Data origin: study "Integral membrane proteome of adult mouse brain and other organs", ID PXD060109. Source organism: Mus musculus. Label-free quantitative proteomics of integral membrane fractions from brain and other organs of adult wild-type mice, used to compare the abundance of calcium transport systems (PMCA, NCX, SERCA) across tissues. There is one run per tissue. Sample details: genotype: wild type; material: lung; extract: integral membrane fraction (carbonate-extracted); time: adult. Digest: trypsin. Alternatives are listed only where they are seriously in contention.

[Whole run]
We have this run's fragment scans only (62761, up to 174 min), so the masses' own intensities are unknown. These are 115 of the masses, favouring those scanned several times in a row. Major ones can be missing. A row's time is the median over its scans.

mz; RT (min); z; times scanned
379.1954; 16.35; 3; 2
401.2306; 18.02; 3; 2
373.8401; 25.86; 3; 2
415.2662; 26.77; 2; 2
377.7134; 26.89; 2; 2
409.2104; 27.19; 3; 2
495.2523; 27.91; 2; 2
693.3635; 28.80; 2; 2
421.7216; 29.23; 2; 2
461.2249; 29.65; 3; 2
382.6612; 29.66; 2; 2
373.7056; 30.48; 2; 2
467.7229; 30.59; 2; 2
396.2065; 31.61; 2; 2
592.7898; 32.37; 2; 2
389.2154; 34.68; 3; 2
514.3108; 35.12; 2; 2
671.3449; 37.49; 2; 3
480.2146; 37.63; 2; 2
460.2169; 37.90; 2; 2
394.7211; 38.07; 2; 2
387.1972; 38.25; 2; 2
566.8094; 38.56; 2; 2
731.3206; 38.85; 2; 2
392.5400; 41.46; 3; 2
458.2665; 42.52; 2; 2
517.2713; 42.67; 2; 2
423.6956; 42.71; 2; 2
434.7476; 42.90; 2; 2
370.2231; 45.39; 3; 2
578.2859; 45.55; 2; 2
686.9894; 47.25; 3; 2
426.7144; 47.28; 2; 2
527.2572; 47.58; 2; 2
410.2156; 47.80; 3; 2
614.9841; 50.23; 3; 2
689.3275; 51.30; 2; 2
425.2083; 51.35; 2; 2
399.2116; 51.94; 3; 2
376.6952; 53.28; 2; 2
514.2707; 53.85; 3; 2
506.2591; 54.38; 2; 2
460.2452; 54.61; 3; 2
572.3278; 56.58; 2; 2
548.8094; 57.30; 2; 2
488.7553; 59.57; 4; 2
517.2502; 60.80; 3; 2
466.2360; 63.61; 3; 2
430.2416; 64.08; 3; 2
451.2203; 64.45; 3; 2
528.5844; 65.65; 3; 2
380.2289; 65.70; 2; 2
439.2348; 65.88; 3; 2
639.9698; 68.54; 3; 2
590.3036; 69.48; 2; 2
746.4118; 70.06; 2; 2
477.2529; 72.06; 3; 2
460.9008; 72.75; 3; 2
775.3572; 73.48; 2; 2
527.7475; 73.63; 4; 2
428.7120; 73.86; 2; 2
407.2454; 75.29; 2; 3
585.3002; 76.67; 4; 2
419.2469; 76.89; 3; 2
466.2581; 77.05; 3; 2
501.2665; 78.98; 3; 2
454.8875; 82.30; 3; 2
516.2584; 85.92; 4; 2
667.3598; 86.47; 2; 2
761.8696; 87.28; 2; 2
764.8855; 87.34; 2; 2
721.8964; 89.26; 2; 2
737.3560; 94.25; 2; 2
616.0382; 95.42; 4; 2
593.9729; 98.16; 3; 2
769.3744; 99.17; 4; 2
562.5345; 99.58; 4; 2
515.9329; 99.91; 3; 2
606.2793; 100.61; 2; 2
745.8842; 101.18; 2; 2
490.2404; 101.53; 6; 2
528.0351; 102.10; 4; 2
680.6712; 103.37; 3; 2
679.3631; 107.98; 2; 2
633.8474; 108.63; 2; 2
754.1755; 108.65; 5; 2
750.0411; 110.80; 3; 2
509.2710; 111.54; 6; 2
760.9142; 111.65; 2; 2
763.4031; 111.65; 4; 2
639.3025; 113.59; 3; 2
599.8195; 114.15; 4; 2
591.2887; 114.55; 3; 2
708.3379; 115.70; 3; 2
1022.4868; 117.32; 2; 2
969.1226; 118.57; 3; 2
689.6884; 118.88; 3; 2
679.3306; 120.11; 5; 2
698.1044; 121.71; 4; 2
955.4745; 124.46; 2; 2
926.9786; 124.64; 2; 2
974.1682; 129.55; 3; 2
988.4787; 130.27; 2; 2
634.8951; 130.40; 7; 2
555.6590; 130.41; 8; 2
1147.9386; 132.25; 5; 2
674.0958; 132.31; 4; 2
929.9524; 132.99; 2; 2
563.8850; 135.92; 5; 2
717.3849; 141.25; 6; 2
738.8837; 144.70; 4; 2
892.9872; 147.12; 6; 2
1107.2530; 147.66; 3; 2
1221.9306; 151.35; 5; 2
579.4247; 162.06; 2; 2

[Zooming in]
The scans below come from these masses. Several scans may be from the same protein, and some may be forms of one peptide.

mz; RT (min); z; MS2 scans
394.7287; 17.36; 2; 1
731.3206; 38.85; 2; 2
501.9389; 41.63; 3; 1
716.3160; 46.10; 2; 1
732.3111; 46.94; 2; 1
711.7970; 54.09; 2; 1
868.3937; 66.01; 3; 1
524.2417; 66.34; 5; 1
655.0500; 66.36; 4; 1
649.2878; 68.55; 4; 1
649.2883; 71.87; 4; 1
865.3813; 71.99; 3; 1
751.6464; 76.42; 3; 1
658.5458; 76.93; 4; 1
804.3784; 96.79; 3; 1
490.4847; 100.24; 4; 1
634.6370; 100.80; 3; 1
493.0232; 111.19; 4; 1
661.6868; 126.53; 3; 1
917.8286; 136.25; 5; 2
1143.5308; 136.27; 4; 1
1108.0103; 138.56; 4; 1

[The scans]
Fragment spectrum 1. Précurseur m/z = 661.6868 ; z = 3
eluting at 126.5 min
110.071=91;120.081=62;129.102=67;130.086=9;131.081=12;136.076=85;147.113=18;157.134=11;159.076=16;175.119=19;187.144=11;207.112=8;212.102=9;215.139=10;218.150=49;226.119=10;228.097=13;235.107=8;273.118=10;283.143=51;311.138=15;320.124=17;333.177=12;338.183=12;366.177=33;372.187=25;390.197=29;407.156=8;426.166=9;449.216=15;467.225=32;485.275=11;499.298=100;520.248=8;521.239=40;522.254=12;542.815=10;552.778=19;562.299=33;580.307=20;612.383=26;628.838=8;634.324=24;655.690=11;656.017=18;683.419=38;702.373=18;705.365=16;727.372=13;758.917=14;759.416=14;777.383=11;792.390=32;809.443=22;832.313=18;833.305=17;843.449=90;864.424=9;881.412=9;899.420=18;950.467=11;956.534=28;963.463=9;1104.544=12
Interpretation: (fo)-SLHTLFGDKLC(cam)AIPNLR [favoured, 80%]
From: Albumin (Alb, P07724), if the peptide is right
Assigned peaks:
m/z 110.07: Imm-H
m/z 120.08: Imm-F
m/z 175.12: y(1)
m/z 187.14: int TL-CO
m/z 212.10: int PN
m/z 215.14: int TL
m/z 320.12: int FGD
m/z 338.18: a(3)
m/z 366.18: b(3)
m/z 449.22: b(4)-H2O
m/z 467.23: b(4)
m/z 499.30: y(4)
m/z 542.82: y(9)++
m/z 562.30: b(5)-H2O
m/z 580.31: b(5)
m/z 612.38: y(5)
m/z 628.84: y(11)++
m/z 655.69: parent-H2O+++
m/z 656.02: parent-NH3+++
m/z 683.42: y(6)
m/z 702.37: y(12)++
m/z 727.37: b(6)
m/z 758.92: y(13)++
m/z 759.42: y(13)++ iso1
m/z 809.44: y(14)++
m/z 843.45: y(7)
m/z 881.41: b(8)-H2O
m/z 899.42: b(8)
m/z 956.53: y(8)

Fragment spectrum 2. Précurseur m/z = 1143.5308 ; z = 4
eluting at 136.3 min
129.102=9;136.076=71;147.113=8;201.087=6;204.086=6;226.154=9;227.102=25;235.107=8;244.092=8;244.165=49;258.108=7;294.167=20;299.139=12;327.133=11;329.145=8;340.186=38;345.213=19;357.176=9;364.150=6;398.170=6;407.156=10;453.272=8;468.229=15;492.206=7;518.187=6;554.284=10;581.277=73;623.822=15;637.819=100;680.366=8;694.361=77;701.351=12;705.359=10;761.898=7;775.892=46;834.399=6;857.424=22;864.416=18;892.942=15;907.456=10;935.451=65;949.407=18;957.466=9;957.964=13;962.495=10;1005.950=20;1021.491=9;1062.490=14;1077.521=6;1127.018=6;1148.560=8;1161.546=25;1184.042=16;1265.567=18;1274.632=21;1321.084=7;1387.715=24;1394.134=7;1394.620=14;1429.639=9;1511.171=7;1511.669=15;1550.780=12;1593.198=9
Interpretation: RHPYFYAPELLYYAEQYNEILTQC(cam)C(cam)AEADKESC(cam)LTPK [secure, 99%]
From: Albumin (Alb, P07724)
Assigned peaks:
m/z 129.10: y(1)-H2O
m/z 136.08: Imm-Y
m/z 147.11: y(1)
m/z 201.09: int AE
m/z 226.15: y(2)-H2O
m/z 227.10: int PE
m/z 235.11: int YA
m/z 244.09: int NE
m/z 244.17: y(2)
m/z 258.11: int EQ
m/z 294.17: b(2)
m/z 299.14: int YY-CO
m/z 327.13: int YY
m/z 329.15: int AEQ
m/z 340.19: int PEL
m/z 345.21: y(3)
m/z 357.18: int NEI
m/z 364.15: int YAE
m/z 398.17: int YYA
m/z 407.16: int YNE
m/z 453.27: int PELL
m/z 468.23: b(7)++
m/z 492.21: int YAEQ
m/z 554.28: b(4)
m/z 581.28: b(9)++
m/z 637.82: b(10)++
m/z 694.36: b(11)++
m/z 701.35: b(5)
m/z 705.36: y(6)
m/z 775.89: b(12)++
m/z 834.40: y(7)
m/z 857.42: b(13)++
m/z 864.42: b(6)
m/z 892.94: b(14)++
m/z 907.46: a(7)
m/z 935.45: b(7)
m/z 949.41: y(16)++
m/z 957.47: b(15)++
m/z 957.96: b(15)++ iso1
m/z 962.50: y(8)
m/z 1005.95: y(17)++
m/z 1021.49: b(16)++
m/z 1062.49: y(18)++
m/z 1077.52: y(9)
m/z 1127.02: y(19)++
m/z 1148.56: y(10)
m/z 1161.55: b(9)
m/z 1184.04: y(20)++
m/z 1265.57: y(21)++
m/z 1274.63: b(10)
m/z 1321.08: y(22)-NH3++
m/z 1387.72: b(11)
m/z 1429.64: y(24)++
m/z 1511.17: y(25)++
m/z 1511.67: y(25)++ iso1
m/z 1550.78: b(12)

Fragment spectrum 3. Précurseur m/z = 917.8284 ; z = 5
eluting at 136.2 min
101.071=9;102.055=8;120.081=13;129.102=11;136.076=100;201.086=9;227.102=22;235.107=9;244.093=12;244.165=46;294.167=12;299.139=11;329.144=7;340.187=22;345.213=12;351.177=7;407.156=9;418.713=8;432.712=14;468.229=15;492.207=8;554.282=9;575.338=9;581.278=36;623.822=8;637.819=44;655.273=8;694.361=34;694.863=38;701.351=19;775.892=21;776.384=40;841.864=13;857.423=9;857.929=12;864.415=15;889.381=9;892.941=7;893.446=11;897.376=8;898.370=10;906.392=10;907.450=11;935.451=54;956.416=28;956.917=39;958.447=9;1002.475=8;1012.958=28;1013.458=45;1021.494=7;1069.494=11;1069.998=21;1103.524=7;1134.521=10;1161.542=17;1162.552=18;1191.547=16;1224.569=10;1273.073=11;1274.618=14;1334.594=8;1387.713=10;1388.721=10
Against scan 2, this peptide measures about 14.01 Da heavier. The peaks in common include scan 2's b(11), b(11)++, b(12)++, b(13)++, b(14)++, b(16)++, y(2) and y(3). Moved by the same mass, divided by the ion's charge: that scan's y(16)++ to 956.42, y(17)++ to 1012.96, y(18)++ to 1069.49.
Interpretation: RHPYFYAPELLYYAEQYNEILTQC(cam)C(cam)AEADKESC(pam)LTPK [favoured, 65%]
From: Albumin (Alb, P07724), if the peptide is right
Assigned peaks:
m/z 101.07: Imm-Q
m/z 102.06: Imm-E
m/z 120.08: Imm-F
m/z 129.10: y(1)-H2O
m/z 136.08: Imm-Y
m/z 201.09: int AE
m/z 227.10: int PE
m/z 235.11: int YA
m/z 244.09: int NE
m/z 244.17: y(2)
m/z 294.17: b(2)
m/z 329.14: int AEQ
m/z 340.19: int PEL
m/z 345.21: y(3)
m/z 351.18: b(5)++
m/z 407.16: int YNE
m/z 432.71: b(6)++
m/z 468.23: b(7)++
m/z 492.21: int YAEQ
m/z 554.28: b(4)
m/z 581.28: b(9)++
m/z 637.82: b(10)++
m/z 694.36: b(11)++
m/z 694.86: b(11)++ iso1
m/z 701.35: b(5)
m/z 775.89: b(12)++
m/z 841.86: y(14)++
m/z 857.42: b(13)++
m/z 857.93: b(13)++ iso1
m/z 864.42: b(6)
m/z 892.94: b(14)++
m/z 893.45: b(14)++ iso1
m/z 897.38: y(15)-NH3++
m/z 907.45: a(7)
m/z 935.45: b(7)
m/z 956.42: y(16)++
m/z 956.92: y(16)++ iso1
m/z 1012.96: y(17)++
m/z 1013.46: y(17)++ iso1
m/z 1021.49: b(16)++
m/z 1069.49: y(18)++
m/z 1070.00: y(18)++ iso1
m/z 1161.54: b(9)
m/z 1162.55: b(9) iso1
m/z 1224.57: b(19)++
m/z 1387.71: b(11)
m/z 1388.72: b(11) iso1

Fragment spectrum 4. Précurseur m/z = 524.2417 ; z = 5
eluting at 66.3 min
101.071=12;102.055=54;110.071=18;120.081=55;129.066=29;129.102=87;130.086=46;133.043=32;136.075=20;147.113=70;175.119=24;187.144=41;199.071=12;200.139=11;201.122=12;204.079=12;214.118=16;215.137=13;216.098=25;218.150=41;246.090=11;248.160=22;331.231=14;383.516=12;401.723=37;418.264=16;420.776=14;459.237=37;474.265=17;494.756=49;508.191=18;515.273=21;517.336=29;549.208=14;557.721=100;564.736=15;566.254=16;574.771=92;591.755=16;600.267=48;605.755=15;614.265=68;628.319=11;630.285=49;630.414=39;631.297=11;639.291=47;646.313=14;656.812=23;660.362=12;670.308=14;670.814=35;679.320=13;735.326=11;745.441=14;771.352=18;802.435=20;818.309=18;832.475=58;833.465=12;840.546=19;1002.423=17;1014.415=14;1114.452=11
Interpretation: VNKEC(cam)C(pam)HGDLLEC(cam)ADDRAELAK [favoured, 70%]
From: Albumin (Alb, P07724), if the peptide is right
Assigned peaks:
m/z 102.06: Imm-E
m/z 110.07: Imm-H
m/z 129.10: y(1)-H2O
m/z 130.09: y(1)-NH3
m/z 133.04: Imm-C(cam)
m/z 147.11: y(1)
m/z 200.14: y(2)-H2O
m/z 201.12: y(2)-NH3
m/z 214.12: b(2)
m/z 218.15: y(2)
m/z 331.23: y(3)
m/z 383.52: y(10)+++
m/z 401.72: y(7)++
m/z 459.24: y(8)++
m/z 494.76: y(9)++
m/z 549.21: b(9)-NH3++
m/z 557.72: b(9)++
m/z 566.25: y(10)-NH3++
m/z 574.77: y(10)++
m/z 605.76: b(10)-NH3++
m/z 614.27: b(10)++
m/z 630.29: y(11)-H2O++
m/z 639.29: y(11)++
m/z 670.81: b(11)++
m/z 735.33: b(12)++
m/z 802.44: y(7)
m/z 1114.45: b(9)

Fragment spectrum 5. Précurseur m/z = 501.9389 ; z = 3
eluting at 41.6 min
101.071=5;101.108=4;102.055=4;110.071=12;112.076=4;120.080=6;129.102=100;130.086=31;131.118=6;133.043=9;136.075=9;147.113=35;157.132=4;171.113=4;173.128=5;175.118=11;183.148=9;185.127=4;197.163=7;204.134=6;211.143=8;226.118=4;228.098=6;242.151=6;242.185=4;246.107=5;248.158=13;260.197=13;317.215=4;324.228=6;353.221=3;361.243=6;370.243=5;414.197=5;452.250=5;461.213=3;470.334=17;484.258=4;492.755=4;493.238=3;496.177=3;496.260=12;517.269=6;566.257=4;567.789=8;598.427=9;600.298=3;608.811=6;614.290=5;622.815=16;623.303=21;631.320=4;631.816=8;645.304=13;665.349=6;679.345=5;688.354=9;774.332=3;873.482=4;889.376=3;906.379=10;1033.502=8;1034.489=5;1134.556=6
Interpretation: KLQTC(cam)C(cam)DKPLLK [secure, 99%]
From: Albumin (Alb, P07724)
Assigned peaks:
m/z 101.07: Imm-Q
m/z 101.11: a(1)
m/z 129.10: y(1)-H2O
m/z 130.09: y(1)-NH3
m/z 133.04: Imm-C(cam)
m/z 147.11: y(1)
m/z 183.15: int PL-CO
m/z 211.14: int PL
m/z 242.15: int LQ
m/z 242.19: b(2)
m/z 260.20: y(2)
m/z 324.23: int PLL
m/z 353.22: b(3)-NH3
m/z 370.24: b(3)
m/z 470.33: y(4)
m/z 496.26: parent-NH3+++
m/z 517.27: y(8)++
m/z 566.26: b(9)++
m/z 567.79: y(9)++
m/z 598.43: y(5)
m/z 614.29: b(5)-NH3
m/z 622.82: b(10)++
m/z 623.30: y(10)-NH3++
m/z 631.32: b(5)
m/z 631.82: y(10)++
m/z 679.35: b(11)++
m/z 688.35: y(11)++
m/z 774.33: b(6)-NH3
m/z 873.48: y(7)
m/z 906.38: b(7)
m/z 1033.50: y(8)
m/z 1034.49: b(8)
m/z 1134.56: y(9)

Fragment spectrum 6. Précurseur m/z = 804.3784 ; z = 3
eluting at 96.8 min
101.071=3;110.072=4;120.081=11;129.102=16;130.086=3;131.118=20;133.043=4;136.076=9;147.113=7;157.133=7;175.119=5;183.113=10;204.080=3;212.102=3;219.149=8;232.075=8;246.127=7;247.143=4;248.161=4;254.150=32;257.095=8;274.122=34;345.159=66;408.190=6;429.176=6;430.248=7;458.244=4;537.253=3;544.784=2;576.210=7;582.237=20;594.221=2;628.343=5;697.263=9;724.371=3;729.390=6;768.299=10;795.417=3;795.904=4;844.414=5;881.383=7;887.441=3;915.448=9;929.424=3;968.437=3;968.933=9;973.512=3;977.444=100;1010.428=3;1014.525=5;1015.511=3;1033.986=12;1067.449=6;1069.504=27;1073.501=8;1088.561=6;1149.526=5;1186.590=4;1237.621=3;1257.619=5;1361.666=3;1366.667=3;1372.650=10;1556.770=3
Interpretation: LC(cam)AIPNLRENYGELADC(pam)C(cam)TK [probable, 90%]
From: Albumin (Alb, P07724)
Assigned peaks:
m/z 129.10: y(1)-H2O
m/z 130.09: y(1)-NH3
m/z 133.04: Imm-C(cam)
m/z 136.08: Imm-Y
m/z 147.11: y(1)
m/z 204.08: int C(cam)A-CO
m/z 212.10: int PN
m/z 232.08: int C(cam)A
m/z 246.13: a(2)
m/z 248.16: y(2)
m/z 274.12: b(2)
m/z 345.16: b(3)
m/z 408.19: y(3)
m/z 430.25: a(4)
m/z 458.24: b(4)
m/z 582.24: y(4)
m/z 697.26: y(5)
m/z 724.37: int PNLREN
m/z 768.30: y(6)
m/z 881.38: y(7)
m/z 915.45: b(16)++
m/z 968.44: y(16)-H2O++
m/z 968.93: y(16)-NH3++
m/z 977.44: y(16)++
m/z 1010.43: y(8)
m/z 1033.99: y(17)++
m/z 1067.45: y(9)
m/z 1069.50: y(18)++
m/z 1149.53: y(19)++

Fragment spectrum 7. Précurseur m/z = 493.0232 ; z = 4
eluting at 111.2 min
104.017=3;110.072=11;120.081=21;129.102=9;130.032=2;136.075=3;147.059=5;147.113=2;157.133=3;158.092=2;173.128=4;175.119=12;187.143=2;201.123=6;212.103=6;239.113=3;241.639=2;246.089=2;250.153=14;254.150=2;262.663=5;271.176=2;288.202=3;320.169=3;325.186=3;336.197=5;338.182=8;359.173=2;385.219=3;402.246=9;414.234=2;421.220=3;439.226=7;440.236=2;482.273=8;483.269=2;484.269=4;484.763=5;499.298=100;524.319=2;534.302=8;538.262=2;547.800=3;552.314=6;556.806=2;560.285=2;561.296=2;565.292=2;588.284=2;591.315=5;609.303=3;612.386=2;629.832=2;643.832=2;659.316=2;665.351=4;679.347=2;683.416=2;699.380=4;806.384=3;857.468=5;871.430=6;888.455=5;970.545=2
Interpretation: SLHTLFGDKLC(pam)AIPNLR [probable, 90%]
From: Albumin (Alb, P07724)
Assigned peaks:
m/z 110.07: Imm-H
m/z 120.08: Imm-F
m/z 158.09: y(1)-NH3
m/z 173.13: a(2)
m/z 175.12: y(1)
m/z 201.12: b(2)
m/z 212.10: int PN
m/z 239.11: int HT
m/z 241.64: y(4)-NH3++
m/z 246.09: int C(pam)A
m/z 250.15: y(4)++
m/z 271.18: y(2)-NH3
m/z 288.20: y(2)
m/z 320.17: b(3)-H2O
m/z 325.19: int IPN
m/z 338.18: b(3)
m/z 359.17: int LC(pam)A
m/z 385.22: y(3)-NH3
m/z 402.25: y(3)
m/z 414.23: int GDKL
m/z 421.22: b(4)-H2O
m/z 439.23: b(4)
m/z 482.27: y(4)-NH3
m/z 499.30: y(4)
m/z 524.32: a(5)
m/z 534.30: b(5)-H2O
m/z 547.80: b(10)-H2O++
m/z 552.31: b(5)
m/z 556.81: b(10)++
m/z 561.30: b(15)+++
m/z 612.39: y(5)
m/z 643.83: b(11)++
m/z 679.35: b(12)++
m/z 683.42: y(6)
m/z 699.38: b(6)
m/z 857.47: y(7)
m/z 871.43: b(8)
m/z 970.55: y(8)

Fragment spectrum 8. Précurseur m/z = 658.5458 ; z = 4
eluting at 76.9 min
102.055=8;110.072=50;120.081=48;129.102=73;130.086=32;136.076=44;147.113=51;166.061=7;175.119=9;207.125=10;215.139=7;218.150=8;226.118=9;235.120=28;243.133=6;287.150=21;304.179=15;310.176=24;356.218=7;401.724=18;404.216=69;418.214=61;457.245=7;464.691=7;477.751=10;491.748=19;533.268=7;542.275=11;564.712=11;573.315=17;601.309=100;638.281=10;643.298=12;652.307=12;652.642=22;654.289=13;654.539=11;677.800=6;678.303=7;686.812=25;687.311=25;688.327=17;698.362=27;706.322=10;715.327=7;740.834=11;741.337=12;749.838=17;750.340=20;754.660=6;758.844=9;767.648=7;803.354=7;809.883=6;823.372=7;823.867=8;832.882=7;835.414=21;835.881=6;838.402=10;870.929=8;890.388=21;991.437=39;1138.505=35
Interpretation: (fo)-VNKEC(cam)C(cam)HGDLLEC(cam)ADDRAELAK [uncertain, 40%]
From: Albumin (Alb, P07724), if the peptide is right
Assigned peaks:
m/z 102.06: Imm-E
m/z 110.07: Imm-H
m/z 129.10: y(1)-H2O
m/z 130.09: y(1)-NH3
m/z 147.11: y(1)
m/z 218.15: y(2)
m/z 401.72: y(7)++
m/z 564.71: b(9)++
m/z 654.29: parent-NH3++++
m/z 654.54: parent-NH3++++ iso1
m/z 677.80: b(11)++
m/z 678.30: b(11)++ iso1
m/z 754.66: y(19)+++
m/z 767.65: b(19)+++
m/z 809.88: y(14)++
m/z 838.40: y(15)++

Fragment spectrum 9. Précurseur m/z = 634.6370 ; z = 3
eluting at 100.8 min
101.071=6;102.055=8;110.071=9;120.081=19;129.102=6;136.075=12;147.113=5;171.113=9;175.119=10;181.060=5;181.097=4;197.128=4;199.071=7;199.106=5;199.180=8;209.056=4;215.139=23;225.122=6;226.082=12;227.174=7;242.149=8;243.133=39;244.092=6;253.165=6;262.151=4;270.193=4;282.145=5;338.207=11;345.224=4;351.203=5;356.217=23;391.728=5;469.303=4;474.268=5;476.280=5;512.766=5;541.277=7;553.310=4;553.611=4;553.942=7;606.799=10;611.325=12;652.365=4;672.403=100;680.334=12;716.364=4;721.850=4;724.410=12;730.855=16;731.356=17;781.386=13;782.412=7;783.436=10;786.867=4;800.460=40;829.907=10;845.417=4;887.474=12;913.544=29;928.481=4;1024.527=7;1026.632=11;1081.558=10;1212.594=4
Interpretation: ENPTTFMGHYLHEVAR [secure, 99%]
From: Albumin (Alb, P07724)
Assigned peaks:
m/z 102.06: a(1)
m/z 110.07: Imm-H
m/z 120.08: Imm-F
m/z 136.08: Imm-Y
m/z 175.12: y(1)
m/z 226.08: b(2)-H2O
m/z 244.09: b(2)
m/z 345.22: y(3)
m/z 474.27: y(4)
m/z 512.77: y(8)++
m/z 541.28: y(9)++
m/z 553.61: y(14)+++
m/z 553.94: y(14)+++ iso1
m/z 606.80: y(10)++
m/z 611.33: y(5)
m/z 680.33: y(11)++
m/z 721.85: y(12)-H2O++
m/z 724.41: y(6)
m/z 730.86: y(12)++
m/z 731.36: y(12)++ iso1
m/z 781.39: y(13)++
m/z 829.91: y(14)++
m/z 887.47: y(7)
m/z 1024.53: y(8)
m/z 1081.56: y(9)
m/z 1212.59: y(10)
Probably co-isolated: IRPGEYEQFESTIGFK, 3+, precursor 634.32. Ions: y(1) 147.11, b(2) 270.19, y(3) 351.20, b(5) 553.31, y(6) 652.37, b(7) 845.42, y(8) 928.48

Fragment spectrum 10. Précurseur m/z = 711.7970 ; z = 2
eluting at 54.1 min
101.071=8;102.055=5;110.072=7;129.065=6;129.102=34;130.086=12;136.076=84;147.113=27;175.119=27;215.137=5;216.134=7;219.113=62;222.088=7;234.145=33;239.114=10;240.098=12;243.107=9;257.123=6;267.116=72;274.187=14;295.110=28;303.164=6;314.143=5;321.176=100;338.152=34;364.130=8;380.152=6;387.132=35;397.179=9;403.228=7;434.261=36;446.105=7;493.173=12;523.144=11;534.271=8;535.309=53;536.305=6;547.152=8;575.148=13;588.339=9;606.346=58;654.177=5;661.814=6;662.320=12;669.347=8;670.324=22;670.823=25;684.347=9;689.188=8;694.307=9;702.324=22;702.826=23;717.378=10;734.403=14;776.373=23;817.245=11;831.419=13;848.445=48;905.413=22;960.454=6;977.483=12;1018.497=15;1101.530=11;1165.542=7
Interpretation: YMC(triox)ENQATISSK [probable, 90%]
From: Albumin (Alb, P07724)
Assigned peaks:
m/z 101.07: Imm-Q
m/z 102.06: Imm-E
m/z 129.10: y(1)-H2O
m/z 130.09: y(1)-NH3
m/z 136.08: Imm-Y
m/z 147.11: y(1)
m/z 215.14: int TI
m/z 216.13: y(2)-H2O
m/z 234.15: y(2)
m/z 243.11: int NQ
m/z 267.12: a(2)
m/z 295.11: b(2)
m/z 303.16: y(3)-H2O
m/z 314.14: int NQA
m/z 321.18: y(3)
m/z 434.26: y(4)
m/z 446.11: b(3)
m/z 523.14: int C(triox)ENQ
m/z 535.31: y(5)
m/z 547.15: a(4)
m/z 575.15: b(4)
m/z 588.34: y(6)-H2O
m/z 606.35: y(6)
m/z 689.19: b(5)
m/z 717.38: y(7)-NH3
m/z 734.40: y(7)
m/z 817.25: b(6)
m/z 831.42: y(8)-NH3
m/z 848.45: y(8)
m/z 960.45: y(9)-NH3
m/z 977.48: y(9)

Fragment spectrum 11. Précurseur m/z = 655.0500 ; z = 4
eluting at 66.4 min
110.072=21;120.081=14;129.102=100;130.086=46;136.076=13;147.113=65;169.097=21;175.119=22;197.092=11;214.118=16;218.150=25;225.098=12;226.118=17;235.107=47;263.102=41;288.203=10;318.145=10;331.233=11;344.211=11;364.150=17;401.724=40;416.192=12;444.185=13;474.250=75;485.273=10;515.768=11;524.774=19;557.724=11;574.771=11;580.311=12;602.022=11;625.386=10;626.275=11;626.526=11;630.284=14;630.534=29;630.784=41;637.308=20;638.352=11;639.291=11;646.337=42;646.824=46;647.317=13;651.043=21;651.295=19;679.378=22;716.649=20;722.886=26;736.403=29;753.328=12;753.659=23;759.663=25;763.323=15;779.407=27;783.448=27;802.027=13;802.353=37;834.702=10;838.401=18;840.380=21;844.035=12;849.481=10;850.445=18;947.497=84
Interpretation: VNK(me)EC(cam)C(cam)HGDLLEC(cam)ADDRAELAK [uncertain, 50%]; or VNKE(me)C(cam)C(cam)HGDLLEC(cam)ADDRAELAK [outside chance, 35%]
The peaks do not settle the modification site.
From: Albumin (Alb, P07724)
Assigned peaks (top candidate):
m/z 110.07: Imm-H
m/z 129.10: y(1)-H2O
m/z 130.09: y(1)-NH3
m/z 147.11: y(1)
m/z 197.09: b(2)-NH3
m/z 214.12: b(2)
m/z 218.15: y(2)
m/z 331.23: y(3)
m/z 344.21: y(6)++
m/z 401.72: y(7)++
m/z 485.27: b(4)
m/z 557.72: b(9)++
m/z 574.77: y(10)++
m/z 630.28: y(11)-H2O++
m/z 630.78: y(11)-NH3++
m/z 639.29: y(11)++
m/z 802.03: y(20)+++
m/z 838.40: y(15)++

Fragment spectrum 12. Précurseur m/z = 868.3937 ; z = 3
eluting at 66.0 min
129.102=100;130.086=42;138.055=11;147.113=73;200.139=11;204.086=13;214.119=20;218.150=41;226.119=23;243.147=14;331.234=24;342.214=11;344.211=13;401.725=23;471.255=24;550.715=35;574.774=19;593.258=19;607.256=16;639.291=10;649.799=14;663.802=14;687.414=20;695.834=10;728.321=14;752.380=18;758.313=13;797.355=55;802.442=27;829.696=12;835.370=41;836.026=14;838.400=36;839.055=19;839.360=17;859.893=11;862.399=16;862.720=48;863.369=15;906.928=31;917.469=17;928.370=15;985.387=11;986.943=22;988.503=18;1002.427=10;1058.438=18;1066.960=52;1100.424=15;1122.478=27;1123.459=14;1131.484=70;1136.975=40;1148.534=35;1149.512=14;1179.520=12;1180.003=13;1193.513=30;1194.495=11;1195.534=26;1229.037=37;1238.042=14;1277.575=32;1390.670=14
Interpretation: VNKEC(cam)C(cam)HGDLLEC(cam)ADDRAELAK [secure, 99%]
From: Albumin (Alb, P07724)
Assigned peaks:
m/z 129.10: y(1)-H2O
m/z 130.09: y(1)-NH3
m/z 147.11: y(1)
m/z 200.14: y(2)-H2O
m/z 214.12: b(2)
m/z 218.15: y(2)
m/z 243.15: int NK
m/z 331.23: y(3)
m/z 342.21: b(3)
m/z 344.21: y(6)++
m/z 401.73: y(7)++
m/z 471.26: b(4)
m/z 550.72: b(9)++
m/z 574.77: y(10)++
m/z 607.26: b(10)++
m/z 639.29: y(11)++
m/z 663.80: b(11)++
m/z 687.41: y(6)
m/z 695.83: y(12)++
m/z 728.32: b(12)++
m/z 752.38: y(13)++
m/z 797.36: y(20)+++
m/z 802.44: y(7)
m/z 835.37: y(21)+++
m/z 838.40: y(15)++
m/z 862.40: parent-H2O+++
m/z 862.72: parent-NH3+++
m/z 906.93: y(16)++
m/z 917.47: y(8)
m/z 928.37: b(7)
m/z 985.39: b(8)
m/z 986.94: y(17)++
m/z 988.50: y(9)
m/z 1058.44: y(18)-NH3++
m/z 1066.96: y(18)++
m/z 1100.42: b(9)
m/z 1122.48: y(19)-H2O++
m/z 1131.48: y(19)++
m/z 1136.98: b(19)++
m/z 1148.53: y(10)
m/z 1193.51: b(20)++
m/z 1195.53: y(20)++
m/z 1229.04: b(21)++
m/z 1277.58: y(11)
m/z 1390.67: y(12)

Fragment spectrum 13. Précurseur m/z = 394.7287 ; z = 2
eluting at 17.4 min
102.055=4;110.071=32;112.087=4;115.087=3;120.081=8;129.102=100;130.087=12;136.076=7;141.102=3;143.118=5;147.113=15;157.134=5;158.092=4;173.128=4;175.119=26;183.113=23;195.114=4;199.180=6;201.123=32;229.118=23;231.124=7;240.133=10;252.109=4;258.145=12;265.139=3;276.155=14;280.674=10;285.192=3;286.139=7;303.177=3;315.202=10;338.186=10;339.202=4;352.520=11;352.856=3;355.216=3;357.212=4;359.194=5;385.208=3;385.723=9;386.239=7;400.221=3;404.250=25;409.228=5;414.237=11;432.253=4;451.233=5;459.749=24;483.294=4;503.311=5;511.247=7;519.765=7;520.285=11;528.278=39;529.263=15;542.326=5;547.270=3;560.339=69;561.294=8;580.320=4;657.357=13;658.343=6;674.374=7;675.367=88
Interpretation: LDGVKEK [secure, 99%]
From: Albumin (Alb, P07724)
Assigned peaks:
m/z 102.06: Imm-E
m/z 129.10: y(1)-H2O
m/z 130.09: y(1)-NH3
m/z 147.11: y(1)
m/z 201.12: a(2)
m/z 229.12: b(2)
m/z 258.15: a(3)
m/z 276.16: y(2)
m/z 280.67: y(5)++
m/z 285.19: int GVK
m/z 286.14: b(3)
m/z 338.19: y(6)++
m/z 357.21: a(4)
m/z 385.21: b(4)
m/z 385.72: parent-H2O++
m/z 386.24: y(3)-H2O
m/z 400.22: int DGVK
m/z 404.25: y(3)
m/z 414.24: int GVKE
m/z 542.33: y(5)-H2O
m/z 560.34: y(5)
m/z 657.36: y(6)-H2O
m/z 658.34: y(6)-NH3
m/z 675.37: y(6)

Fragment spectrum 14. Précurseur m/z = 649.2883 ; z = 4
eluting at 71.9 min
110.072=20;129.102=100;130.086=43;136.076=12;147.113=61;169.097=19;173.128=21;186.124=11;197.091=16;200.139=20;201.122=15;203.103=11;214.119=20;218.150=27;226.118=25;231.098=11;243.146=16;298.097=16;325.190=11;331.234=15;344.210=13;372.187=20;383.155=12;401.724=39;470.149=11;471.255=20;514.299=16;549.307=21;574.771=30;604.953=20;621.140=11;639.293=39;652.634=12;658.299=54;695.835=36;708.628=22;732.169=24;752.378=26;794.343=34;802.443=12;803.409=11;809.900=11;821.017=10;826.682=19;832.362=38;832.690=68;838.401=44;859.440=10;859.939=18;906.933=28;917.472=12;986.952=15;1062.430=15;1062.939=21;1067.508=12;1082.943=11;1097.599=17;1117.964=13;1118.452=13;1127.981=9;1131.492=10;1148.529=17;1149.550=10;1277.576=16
Compared with scan 12, this peptide measures about 9.04 Da lighter. The peaks in common include that scan's y(10)++, y(11), y(11)++, y(12)++, y(13)++, y(15)++, y(16)++ and y(17)++. Moved by the same mass, divided by the ion's charge: scan 12's y(18)++ to 1062.43, y(20)+++ to 794.34, y(21)+++ to 832.36.
Interpretation: VNKEC(triox)C(cam)HGDLLEC(cam)ADDRAELAK [probable, 90%]
From: Albumin (Alb, P07724)
Assigned peaks:
m/z 110.07: Imm-H
m/z 129.10: y(1)-H2O
m/z 130.09: y(1)-NH3
m/z 147.11: y(1)
m/z 186.12: a(2)
m/z 197.09: b(2)-NH3
m/z 200.14: y(2)-H2O
m/z 201.12: y(2)-NH3
m/z 214.12: b(2)
m/z 218.15: y(2)
m/z 243.15: int NK
m/z 298.10: int C(cam)H
m/z 325.19: b(3)-NH3
m/z 331.23: y(3)
m/z 344.21: y(6)++
m/z 372.19: int NKE
m/z 401.72: y(7)++
m/z 470.15: int C(cam)HGD
m/z 471.26: b(4)
m/z 574.77: y(10)++
m/z 604.95: y(16)+++
m/z 639.29: y(11)++
m/z 658.30: y(17)+++
m/z 695.84: y(12)++
m/z 708.63: y(18)+++
m/z 752.38: y(13)++
m/z 794.34: y(20)+++
m/z 802.44: y(7)
m/z 809.90: y(14)++
m/z 832.36: y(21)+++
m/z 832.69: y(21)+++ iso1
m/z 838.40: y(15)++
m/z 906.93: y(16)++
m/z 917.47: y(8)
m/z 986.95: y(17)++
m/z 1062.43: y(18)++
m/z 1062.94: y(18)++ iso1
m/z 1117.96: y(19)-H2O++
m/z 1118.45: y(19)-NH3++
m/z 1148.53: y(10)
m/z 1277.58: y(11)

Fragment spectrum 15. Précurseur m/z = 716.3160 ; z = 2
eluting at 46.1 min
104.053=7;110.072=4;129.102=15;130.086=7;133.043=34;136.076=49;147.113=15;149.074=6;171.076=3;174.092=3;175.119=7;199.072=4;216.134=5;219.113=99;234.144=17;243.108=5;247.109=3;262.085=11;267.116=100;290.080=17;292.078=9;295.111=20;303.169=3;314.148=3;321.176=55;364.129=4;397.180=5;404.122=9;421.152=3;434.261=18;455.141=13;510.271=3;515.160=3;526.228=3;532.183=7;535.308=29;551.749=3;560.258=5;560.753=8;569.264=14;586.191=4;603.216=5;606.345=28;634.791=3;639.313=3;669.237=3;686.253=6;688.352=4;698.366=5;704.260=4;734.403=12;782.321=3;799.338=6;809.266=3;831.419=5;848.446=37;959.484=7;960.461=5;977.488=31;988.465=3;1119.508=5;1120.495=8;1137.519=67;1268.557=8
Relative to scan 10, this peptide measures about 9.04 Da heavier. Recurring here: scan 10's y(2), y(3), y(4), y(5), y(6), y(7), y(8) and y(9). Shifted by that mass: scan 10's b(3) to 455.14.
Interpretation: YMC(cam)ENQATISSK [secure, 99%]
From: Albumin (Alb, P07724)
Assigned peaks:
m/z 104.05: Imm-M
m/z 129.10: y(1)-H2O
m/z 130.09: y(1)-NH3
m/z 133.04: Imm-C(cam)
m/z 136.08: Imm-Y
m/z 147.11: y(1)
m/z 216.13: y(2)-H2O
m/z 234.14: y(2)
m/z 243.11: int NQ
m/z 262.09: int C(cam)E-CO
m/z 267.12: a(2)
m/z 290.08: int C(cam)E
m/z 292.08: int MC(cam)
m/z 295.11: b(2)
m/z 303.17: y(3)-H2O
m/z 314.15: int NQA
m/z 321.18: y(3)
m/z 404.12: int C(cam)EN
m/z 434.26: y(4)
m/z 455.14: b(3)
m/z 532.18: int C(cam)ENQ
m/z 535.31: y(5)
m/z 560.26: y(10)-H2O++
m/z 560.75: y(10)-NH3++
m/z 569.26: y(10)++
m/z 606.35: y(6)
m/z 734.40: y(7)
m/z 831.42: y(8)-NH3
m/z 848.45: y(8)
m/z 959.48: y(9)-H2O
m/z 960.46: y(9)-NH3
m/z 977.49: y(9)
m/z 1119.51: y(10)-H2O
m/z 1120.50: y(10)-NH3
m/z 1137.52: y(10)
m/z 1268.56: y(11)

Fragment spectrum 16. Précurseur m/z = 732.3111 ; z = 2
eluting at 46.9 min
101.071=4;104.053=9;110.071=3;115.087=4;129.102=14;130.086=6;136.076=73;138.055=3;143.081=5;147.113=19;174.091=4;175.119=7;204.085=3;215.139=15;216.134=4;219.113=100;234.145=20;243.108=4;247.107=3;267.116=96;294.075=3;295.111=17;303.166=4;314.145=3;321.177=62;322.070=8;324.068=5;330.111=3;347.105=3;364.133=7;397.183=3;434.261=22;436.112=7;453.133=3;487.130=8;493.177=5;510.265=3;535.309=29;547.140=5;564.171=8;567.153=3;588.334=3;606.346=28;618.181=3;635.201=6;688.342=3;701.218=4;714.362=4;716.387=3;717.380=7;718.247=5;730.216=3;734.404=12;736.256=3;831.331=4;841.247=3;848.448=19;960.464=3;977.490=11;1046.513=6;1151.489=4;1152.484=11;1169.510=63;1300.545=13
Interpretation: none found

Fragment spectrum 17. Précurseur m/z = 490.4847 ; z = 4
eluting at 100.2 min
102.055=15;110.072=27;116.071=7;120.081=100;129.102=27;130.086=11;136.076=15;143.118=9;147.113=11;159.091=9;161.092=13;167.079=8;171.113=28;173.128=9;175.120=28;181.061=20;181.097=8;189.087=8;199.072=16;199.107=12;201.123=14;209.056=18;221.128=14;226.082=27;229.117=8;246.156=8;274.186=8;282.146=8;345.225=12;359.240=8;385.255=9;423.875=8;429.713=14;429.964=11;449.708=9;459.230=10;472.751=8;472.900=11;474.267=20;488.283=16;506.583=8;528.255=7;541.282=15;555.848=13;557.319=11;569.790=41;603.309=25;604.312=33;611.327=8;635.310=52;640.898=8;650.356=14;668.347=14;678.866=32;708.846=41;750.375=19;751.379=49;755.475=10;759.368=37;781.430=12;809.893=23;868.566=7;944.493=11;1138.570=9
Compared with scan 9, the neutral mass is about 57.02 Da heavier. Shared peaks include scan 9's y(1), y(3) and y(4). Moved by the same mass, divided by the ion's charge: that scan's y(5) to 668.35, y(6) to 781.43, y(7) to 944.49, y(8)++ to 541.28, y(9) to 1138.57.
Interpretation: ENPTTFMGHYLH(cam)EVAR [favoured, 75%]
From: Albumin (Alb, P07724), if the peptide is right
Assigned peaks:
m/z 102.06: a(1)
m/z 110.07: Imm-H
m/z 120.08: Imm-F
m/z 136.08: Imm-Y
m/z 143.12: int VA-CO
m/z 171.11: int VA
m/z 175.12: y(1)
m/z 181.10: int PT-H2O
m/z 199.11: int PT
m/z 201.12: int EV-CO
m/z 226.08: b(2)-H2O
m/z 229.12: int EV
m/z 246.16: y(2)
m/z 345.23: y(3)
m/z 423.88: y(10)+++
m/z 429.71: y(14)++++
m/z 429.96: y(14)++++ iso1
m/z 472.75: y(7)++
m/z 472.90: y(11)+++
m/z 474.27: y(4)
m/z 506.58: y(12)+++
m/z 541.28: y(8)++
m/z 569.79: y(9)++
m/z 635.31: y(10)++
m/z 668.35: y(5)
m/z 708.85: y(11)++
m/z 759.37: y(12)++
m/z 781.43: y(6)
m/z 809.89: y(13)++
m/z 944.49: y(7)
m/z 1138.57: y(9)

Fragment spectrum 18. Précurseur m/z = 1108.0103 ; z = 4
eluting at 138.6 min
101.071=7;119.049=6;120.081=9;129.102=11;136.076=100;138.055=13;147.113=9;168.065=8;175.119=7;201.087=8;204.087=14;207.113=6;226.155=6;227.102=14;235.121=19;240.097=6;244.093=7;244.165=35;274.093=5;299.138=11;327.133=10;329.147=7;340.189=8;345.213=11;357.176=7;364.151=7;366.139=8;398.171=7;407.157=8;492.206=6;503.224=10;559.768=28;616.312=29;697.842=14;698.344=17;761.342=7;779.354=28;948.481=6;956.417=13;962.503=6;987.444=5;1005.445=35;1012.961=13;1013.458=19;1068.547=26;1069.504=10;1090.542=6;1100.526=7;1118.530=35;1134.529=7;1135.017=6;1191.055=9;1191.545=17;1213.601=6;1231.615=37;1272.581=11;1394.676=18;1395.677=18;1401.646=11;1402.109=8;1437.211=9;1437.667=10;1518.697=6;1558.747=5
Interpretation: HPYFYAPELLYYAEQYNEILTQC(pam)C(cam)AEADKESC(cam)LTPK [outside chance, 35%]
From: Albumin (Alb, P07724), if the peptide is right
Assigned peaks:
m/z 101.07: Imm-Q
m/z 120.08: Imm-F
m/z 129.10: y(1)-H2O
m/z 136.08: Imm-Y
m/z 147.11: y(1)
m/z 201.09: int AE
m/z 226.16: y(2)-H2O
m/z 227.10: int PE
m/z 235.12: b(2)
m/z 244.09: int NE
m/z 244.17: y(2)
m/z 299.14: int YY-CO
m/z 327.13: int YY
m/z 329.15: int AEQ
m/z 340.19: int PEL
m/z 345.21: y(3)
m/z 357.18: int NEI
m/z 364.15: int YAE
m/z 398.17: int YYA
m/z 407.16: int YNE
m/z 492.21: int YAEQ
m/z 503.22: b(8)++
m/z 559.77: b(9)++
m/z 616.31: b(10)++
m/z 697.84: b(11)++
m/z 698.34: b(11)++ iso1
m/z 761.34: b(6)-H2O
m/z 779.35: b(6)
m/z 956.42: y(16)++
m/z 962.50: y(8)
m/z 987.44: b(8)-H2O
m/z 1005.45: b(8)
m/z 1012.96: y(17)++
m/z 1013.46: y(17)++ iso1
m/z 1069.50: y(18)++
m/z 1090.54: a(9)
m/z 1100.53: b(9)-H2O
m/z 1118.53: b(9)
m/z 1191.06: y(20)++
m/z 1213.60: b(10)-H2O
m/z 1231.62: b(10)
m/z 1272.58: y(21)++
m/z 1394.68: b(11)
m/z 1395.68: b(11) iso1

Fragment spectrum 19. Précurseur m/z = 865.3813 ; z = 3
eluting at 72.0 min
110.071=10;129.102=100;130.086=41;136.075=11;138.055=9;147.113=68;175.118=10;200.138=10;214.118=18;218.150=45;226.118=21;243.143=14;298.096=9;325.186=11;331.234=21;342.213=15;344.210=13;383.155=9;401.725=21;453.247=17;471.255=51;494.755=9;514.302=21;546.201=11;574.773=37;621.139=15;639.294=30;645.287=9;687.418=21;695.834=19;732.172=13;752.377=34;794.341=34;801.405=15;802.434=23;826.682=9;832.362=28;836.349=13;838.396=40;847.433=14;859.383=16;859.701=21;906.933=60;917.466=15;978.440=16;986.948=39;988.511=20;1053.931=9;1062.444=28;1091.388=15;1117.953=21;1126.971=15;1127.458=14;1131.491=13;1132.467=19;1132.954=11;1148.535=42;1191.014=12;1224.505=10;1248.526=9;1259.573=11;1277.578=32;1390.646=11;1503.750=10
The same neutral mass as scan 14, at another charge and at about the same time. Shared peaks include that scan's y(12)++, y(13)++, y(15)++, y(16)++, y(17)++, y(18)++, y(20)+++ and y(21)+++.
Interpretation: VNKEC(triox)C(cam)HGDLLEC(cam)ADDRAELAK [probable, 90%]
From: Albumin (Alb, P07724)
Assigned peaks:
m/z 110.07: Imm-H
m/z 129.10: y(1)-H2O
m/z 130.09: y(1)-NH3
m/z 147.11: y(1)
m/z 200.14: y(2)-H2O
m/z 214.12: b(2)
m/z 218.15: y(2)
m/z 243.14: int NK
m/z 298.10: int C(cam)H
m/z 325.19: b(3)-NH3
m/z 331.23: y(3)
m/z 342.21: b(3)
m/z 344.21: y(6)++
m/z 401.73: y(7)++
m/z 453.25: b(4)-H2O
m/z 471.26: b(4)
m/z 494.76: y(9)++
m/z 546.20: b(9)++
m/z 574.77: y(10)++
m/z 639.29: y(11)++
m/z 687.42: y(6)
m/z 695.83: y(12)++
m/z 752.38: y(13)++
m/z 794.34: y(20)+++
m/z 802.43: y(7)
m/z 832.36: y(21)+++
m/z 838.40: y(15)++
m/z 859.38: parent-H2O+++
m/z 859.70: parent-NH3+++
m/z 906.93: y(16)++
m/z 917.47: y(8)
m/z 978.44: y(17)-NH3++
m/z 986.95: y(17)++
m/z 988.51: y(9)
m/z 1053.93: y(18)-NH3++
m/z 1062.44: y(18)++
m/z 1091.39: b(9)
m/z 1117.95: y(19)-H2O++
m/z 1126.97: y(19)++
m/z 1132.47: b(19)++
m/z 1148.54: y(10)
m/z 1191.01: y(20)++
m/z 1224.51: b(21)++
m/z 1259.57: y(11)-H2O
m/z 1277.58: y(11)
m/z 1390.65: y(12)
m/z 1503.75: y(13)

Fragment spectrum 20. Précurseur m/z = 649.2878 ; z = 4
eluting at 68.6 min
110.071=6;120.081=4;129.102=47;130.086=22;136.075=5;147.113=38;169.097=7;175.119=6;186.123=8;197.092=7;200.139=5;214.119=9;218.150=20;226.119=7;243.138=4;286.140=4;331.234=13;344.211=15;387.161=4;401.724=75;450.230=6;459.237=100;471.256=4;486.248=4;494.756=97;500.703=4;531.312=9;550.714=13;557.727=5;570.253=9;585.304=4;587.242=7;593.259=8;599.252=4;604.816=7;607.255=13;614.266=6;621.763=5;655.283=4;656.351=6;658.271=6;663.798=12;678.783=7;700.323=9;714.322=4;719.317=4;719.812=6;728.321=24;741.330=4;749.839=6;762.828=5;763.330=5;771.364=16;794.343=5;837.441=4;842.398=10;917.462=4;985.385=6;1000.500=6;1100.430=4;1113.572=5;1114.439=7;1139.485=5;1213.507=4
The same neutral mass as scan 19, in a different charge state, but 3 min earlier. A modification may sit on another residue here, which would move the fragments between the two sites. The peaks in common include scan 19's y(1), y(2), y(3), y(6)++, y(7)++, y(8), y(9)++ and y(20)+++.
Interpretation: VNKEC(cam)C(cam)HGDLLEC(triox)ADDRAELAK [probable, 90%]
From: Albumin (Alb, P07724)
Assigned peaks:
m/z 110.07: Imm-H
m/z 129.10: y(1)-H2O
m/z 130.09: y(1)-NH3
m/z 147.11: y(1)
m/z 186.12: a(2)
m/z 197.09: b(2)-NH3
m/z 200.14: y(2)-H2O
m/z 214.12: b(2)
m/z 218.15: y(2)
m/z 286.14: int GDL
m/z 331.23: y(3)
m/z 344.21: y(6)++
m/z 387.16: b(6)-H2O++
m/z 401.72: y(7)++
m/z 450.23: y(8)-H2O++
m/z 459.24: y(8)++
m/z 471.26: b(4)
m/z 494.76: y(9)++
m/z 531.31: y(5)
m/z 550.71: b(9)++
m/z 570.25: y(10)++
m/z 607.26: b(10)++
m/z 614.27: b(5)-NH3
m/z 655.28: y(17)+++
m/z 663.80: b(11)++
m/z 719.32: b(12)-H2O++
m/z 719.81: b(12)-NH3++
m/z 728.32: b(12)++
m/z 794.34: y(20)+++
m/z 917.46: y(8)
m/z 1100.43: b(9)
m/z 1213.51: b(10)

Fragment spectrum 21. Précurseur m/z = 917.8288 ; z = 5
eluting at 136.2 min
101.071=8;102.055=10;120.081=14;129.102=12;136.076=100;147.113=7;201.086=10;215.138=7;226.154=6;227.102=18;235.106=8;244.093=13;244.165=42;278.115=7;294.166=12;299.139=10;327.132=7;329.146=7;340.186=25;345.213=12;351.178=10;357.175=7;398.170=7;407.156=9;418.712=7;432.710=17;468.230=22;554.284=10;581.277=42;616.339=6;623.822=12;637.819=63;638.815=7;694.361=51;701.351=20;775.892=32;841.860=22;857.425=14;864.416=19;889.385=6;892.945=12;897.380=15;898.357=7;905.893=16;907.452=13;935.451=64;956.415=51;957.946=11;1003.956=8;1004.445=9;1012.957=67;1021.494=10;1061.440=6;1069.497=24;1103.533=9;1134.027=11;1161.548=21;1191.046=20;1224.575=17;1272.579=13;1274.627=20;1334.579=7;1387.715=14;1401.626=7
Relative to scan 2, the neutral mass is about 14.01 Da heavier. Shared peaks include that scan's b(11)++, b(12)++, b(13)++, b(14)++, b(16)++, y(1), y(2) and y(3). Shifted by that mass, divided by the ion's charge: scan 2's y(16)++ to 956.42, y(17)++ to 1012.96, y(18)++ to 1069.50, y(19)++ to 1134.03, y(20)++ to 1191.05.
Interpretation: RHPYFYAPELLYYAEQYNEILTQC(cam)C(cam)AEADKESC(pam)LTPK [favoured, 65%]
From: Albumin (Alb, P07724), if the peptide is right
Assigned peaks:
m/z 101.07: Imm-Q
m/z 102.06: Imm-E
m/z 120.08: Imm-F
m/z 129.10: y(1)-H2O
m/z 136.08: Imm-Y
m/z 147.11: y(1)
m/z 201.09: int AE
m/z 215.14: int LT
m/z 226.15: y(2)-H2O
m/z 227.10: int PE
m/z 235.11: int YA
m/z 244.09: int NE
m/z 244.17: y(2)
m/z 278.12: int YN
m/z 294.17: b(2)
m/z 299.14: int YY-CO
m/z 327.13: int YY
m/z 329.15: int AEQ
m/z 340.19: int PEL
m/z 345.21: y(3)
m/z 351.18: b(5)++
m/z 357.18: int NEI
m/z 398.17: int YYA
m/z 407.16: int YNE
m/z 432.71: b(6)++
m/z 468.23: b(7)++
m/z 554.28: b(4)
m/z 581.28: b(9)++
m/z 637.82: b(10)++
m/z 694.36: b(11)++
m/z 701.35: b(5)
m/z 775.89: b(12)++
m/z 841.86: y(14)++
m/z 857.43: b(13)++
m/z 864.42: b(6)
m/z 892.95: b(14)++
m/z 897.38: y(15)-NH3++
m/z 905.89: y(15)++
m/z 907.45: a(7)
m/z 935.45: b(7)
m/z 956.42: y(16)++
m/z 1003.96: y(17)-H2O++
m/z 1004.45: y(17)-NH3++
m/z 1012.96: y(17)++
m/z 1021.49: b(16)++
m/z 1069.50: y(18)++
m/z 1134.03: y(19)++
m/z 1161.55: b(9)
m/z 1191.05: y(20)++
m/z 1224.58: b(19)++
m/z 1272.58: y(21)++
m/z 1274.63: b(10)
m/z 1387.72: b(11)

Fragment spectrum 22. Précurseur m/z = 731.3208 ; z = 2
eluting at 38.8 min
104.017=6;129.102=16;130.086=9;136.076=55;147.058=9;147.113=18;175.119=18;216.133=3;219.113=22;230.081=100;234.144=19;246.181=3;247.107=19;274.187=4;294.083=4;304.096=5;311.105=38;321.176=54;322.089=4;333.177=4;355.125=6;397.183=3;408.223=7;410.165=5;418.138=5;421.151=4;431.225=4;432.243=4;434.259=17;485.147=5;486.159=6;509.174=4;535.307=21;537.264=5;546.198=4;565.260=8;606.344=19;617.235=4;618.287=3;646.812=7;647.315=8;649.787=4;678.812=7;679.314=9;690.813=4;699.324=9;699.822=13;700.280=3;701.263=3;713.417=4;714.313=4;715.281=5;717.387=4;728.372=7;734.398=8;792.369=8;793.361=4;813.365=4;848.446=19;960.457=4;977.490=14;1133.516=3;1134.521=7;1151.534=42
Against scan 15, this peptide measures about 30.01 Da heavier. Shared peaks include scan 15's y(2), y(3), y(4), y(5), y(6), y(7), y(8) and y(9). Shifted by that mass: that scan's b(3) to 485.15.
Interpretation: YM(ox)C(pam)ENQATISSK [probable, 90%]
From: Albumin (Alb, P07724)
Assigned peaks:
m/z 129.10: y(1)-H2O
m/z 130.09: y(1)-NH3
m/z 136.08: Imm-Y
m/z 147.11: y(1)
m/z 216.13: y(2)-H2O
m/z 234.14: y(2)
m/z 247.11: b(2)-CH4SO
m/z 304.10: int C(pam)E
m/z 311.11: b(2)
m/z 321.18: y(3)
m/z 322.09: int M(ox)C(pam)
m/z 418.14: int C(pam)EN
m/z 421.15: b(3)-CH4SO
m/z 434.26: y(4)
m/z 485.15: b(3)
m/z 535.31: y(5)
m/z 546.20: int C(pam)ENQ
m/z 606.34: y(6)
m/z 649.79: y(11)++
m/z 699.32: parent-CH4SO++
m/z 699.82: parent-CH4SO++ iso1
m/z 734.40: y(7)
m/z 848.45: y(8)
m/z 960.46: y(9)-NH3
m/z 977.49: y(9)
m/z 1133.52: y(10)-H2O
m/z 1151.53: y(10)

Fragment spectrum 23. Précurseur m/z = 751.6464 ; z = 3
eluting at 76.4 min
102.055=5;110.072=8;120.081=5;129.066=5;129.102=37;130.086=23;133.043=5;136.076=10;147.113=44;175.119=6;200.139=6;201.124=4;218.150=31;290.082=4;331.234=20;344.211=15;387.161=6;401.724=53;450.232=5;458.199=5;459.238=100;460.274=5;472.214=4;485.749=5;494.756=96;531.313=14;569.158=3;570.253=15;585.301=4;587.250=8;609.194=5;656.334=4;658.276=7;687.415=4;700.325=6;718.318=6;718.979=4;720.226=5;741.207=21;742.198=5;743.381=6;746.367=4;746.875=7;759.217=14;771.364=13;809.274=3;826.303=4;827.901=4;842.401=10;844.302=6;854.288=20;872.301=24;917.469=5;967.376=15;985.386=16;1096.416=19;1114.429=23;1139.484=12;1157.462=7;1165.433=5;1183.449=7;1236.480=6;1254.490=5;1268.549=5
Relative to scan 19, the neutral mass is about 341.20 Da lighter. Recurring here: scan 19's y(1), y(2), y(3), y(6), y(6)++, y(7)++, y(8) and y(9)++.
Interpretation: EC(cam)C(cam)HGDLLEC(triox)ADDRAELAK [probable, 90%]
From: Albumin (Alb, P07724)
Assigned peaks:
m/z 102.06: a(1)
m/z 110.07: Imm-H
m/z 129.10: y(1)-H2O
m/z 130.09: y(1)-NH3
m/z 133.04: Imm-C(cam)
m/z 147.11: y(1)
m/z 200.14: y(2)-H2O
m/z 201.12: y(2)-NH3
m/z 218.15: y(2)
m/z 290.08: b(2)
m/z 331.23: y(3)
m/z 344.21: y(6)++
m/z 387.16: int DDR
m/z 401.72: y(7)++
m/z 450.23: y(8)-H2O++
m/z 458.20: int ADDR
m/z 459.24: y(8)++
m/z 460.27: y(4)
m/z 472.21: int DRAE
m/z 485.75: y(9)-H2O++
m/z 494.76: y(9)++
m/z 531.31: y(5)
m/z 569.16: b(4)-H2O
m/z 570.25: y(10)++
m/z 687.42: y(6)
m/z 741.21: b(6)-H2O
m/z 759.22: b(6)
m/z 844.30: a(7)
m/z 854.29: b(7)-H2O
m/z 872.30: b(7)
m/z 917.47: y(8)
m/z 967.38: b(8)-H2O
m/z 985.39: b(8)
m/z 1096.42: b(9)-H2O
m/z 1114.43: b(9)
m/z 1268.55: y(11)

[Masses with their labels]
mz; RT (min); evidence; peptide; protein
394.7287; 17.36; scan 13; LDGVKEK; Alb
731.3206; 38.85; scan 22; YM(ox)C(pam)ENQATISSK; Alb
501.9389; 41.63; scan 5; KLQTC(cam)C(cam)DKPLLK; Alb
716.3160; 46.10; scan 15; YMC(cam)ENQATISSK; Alb
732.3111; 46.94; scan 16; no label; -
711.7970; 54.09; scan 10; YMC(triox)ENQATISSK; Alb
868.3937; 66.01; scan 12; VNKEC(cam)C(cam)HGDLLEC(cam)ADDRAELAK; Alb
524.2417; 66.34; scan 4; VNKEC(cam)C(pam)HGDLLEC(cam)ADDRAELAK (uncertain); Alb, if the peptide is right
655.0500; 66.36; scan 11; VNK(me)EC(cam)C(cam)HGDLLEC(cam)ADDRAELAK (site uncertain); Alb
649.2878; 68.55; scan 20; VNKEC(cam)C(cam)HGDLLEC(triox)ADDRAELAK; Alb
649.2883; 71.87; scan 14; VNKEC(triox)C(cam)HGDLLEC(cam)ADDRAELAK; Alb
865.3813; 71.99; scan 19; VNKEC(triox)C(cam)HGDLLEC(cam)ADDRAELAK; Alb
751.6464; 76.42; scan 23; EC(cam)C(cam)HGDLLEC(triox)ADDRAELAK; Alb
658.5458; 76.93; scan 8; (fo)-VNKEC(cam)C(cam)HGDLLEC(cam)ADDRAELAK (only a guess); Alb, if the peptide is right
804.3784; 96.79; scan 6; LC(cam)AIPNLRENYGELADC(pam)C(cam)TK; Alb
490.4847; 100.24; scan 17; ENPTTFMGHYLH(cam)EVAR (uncertain); Alb, if the peptide is right
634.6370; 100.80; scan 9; ENPTTFMGHYLHEVAR; Alb
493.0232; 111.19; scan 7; SLHTLFGDKLC(pam)AIPNLR; Alb
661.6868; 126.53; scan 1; (fo)-SLHTLFGDKLC(cam)AIPNLR (uncertain); Alb, if the peptide is right
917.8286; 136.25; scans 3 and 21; RHPYFYAPELLYYAEQYNEILTQC(cam)C(cam)AEADKESC(pam)LTPK (uncertain); Alb, if the peptide is right
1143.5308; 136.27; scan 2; RHPYFYAPELLYYAEQYNEILTQC(cam)C(cam)AEADKESC(cam)LTPK; Alb
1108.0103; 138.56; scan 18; HPYFYAPELLYYAEQYNEILTQC(pam)C(cam)AEADKESC(cam)LTPK (only a guess); Alb, if the peptide is right

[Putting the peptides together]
- Scans 2, 5, 6, 7, 9, 10, 11, 12, 13, 14, 15, 19, 20, 22 and 23: 9 peptides of Albumin (Alb, P07724). These scans cover residues 89-117, 153-212 and 265-309 of its 608 residues. Scans 1, 3, 4, 8, 17, 18 and 21 may belong here too.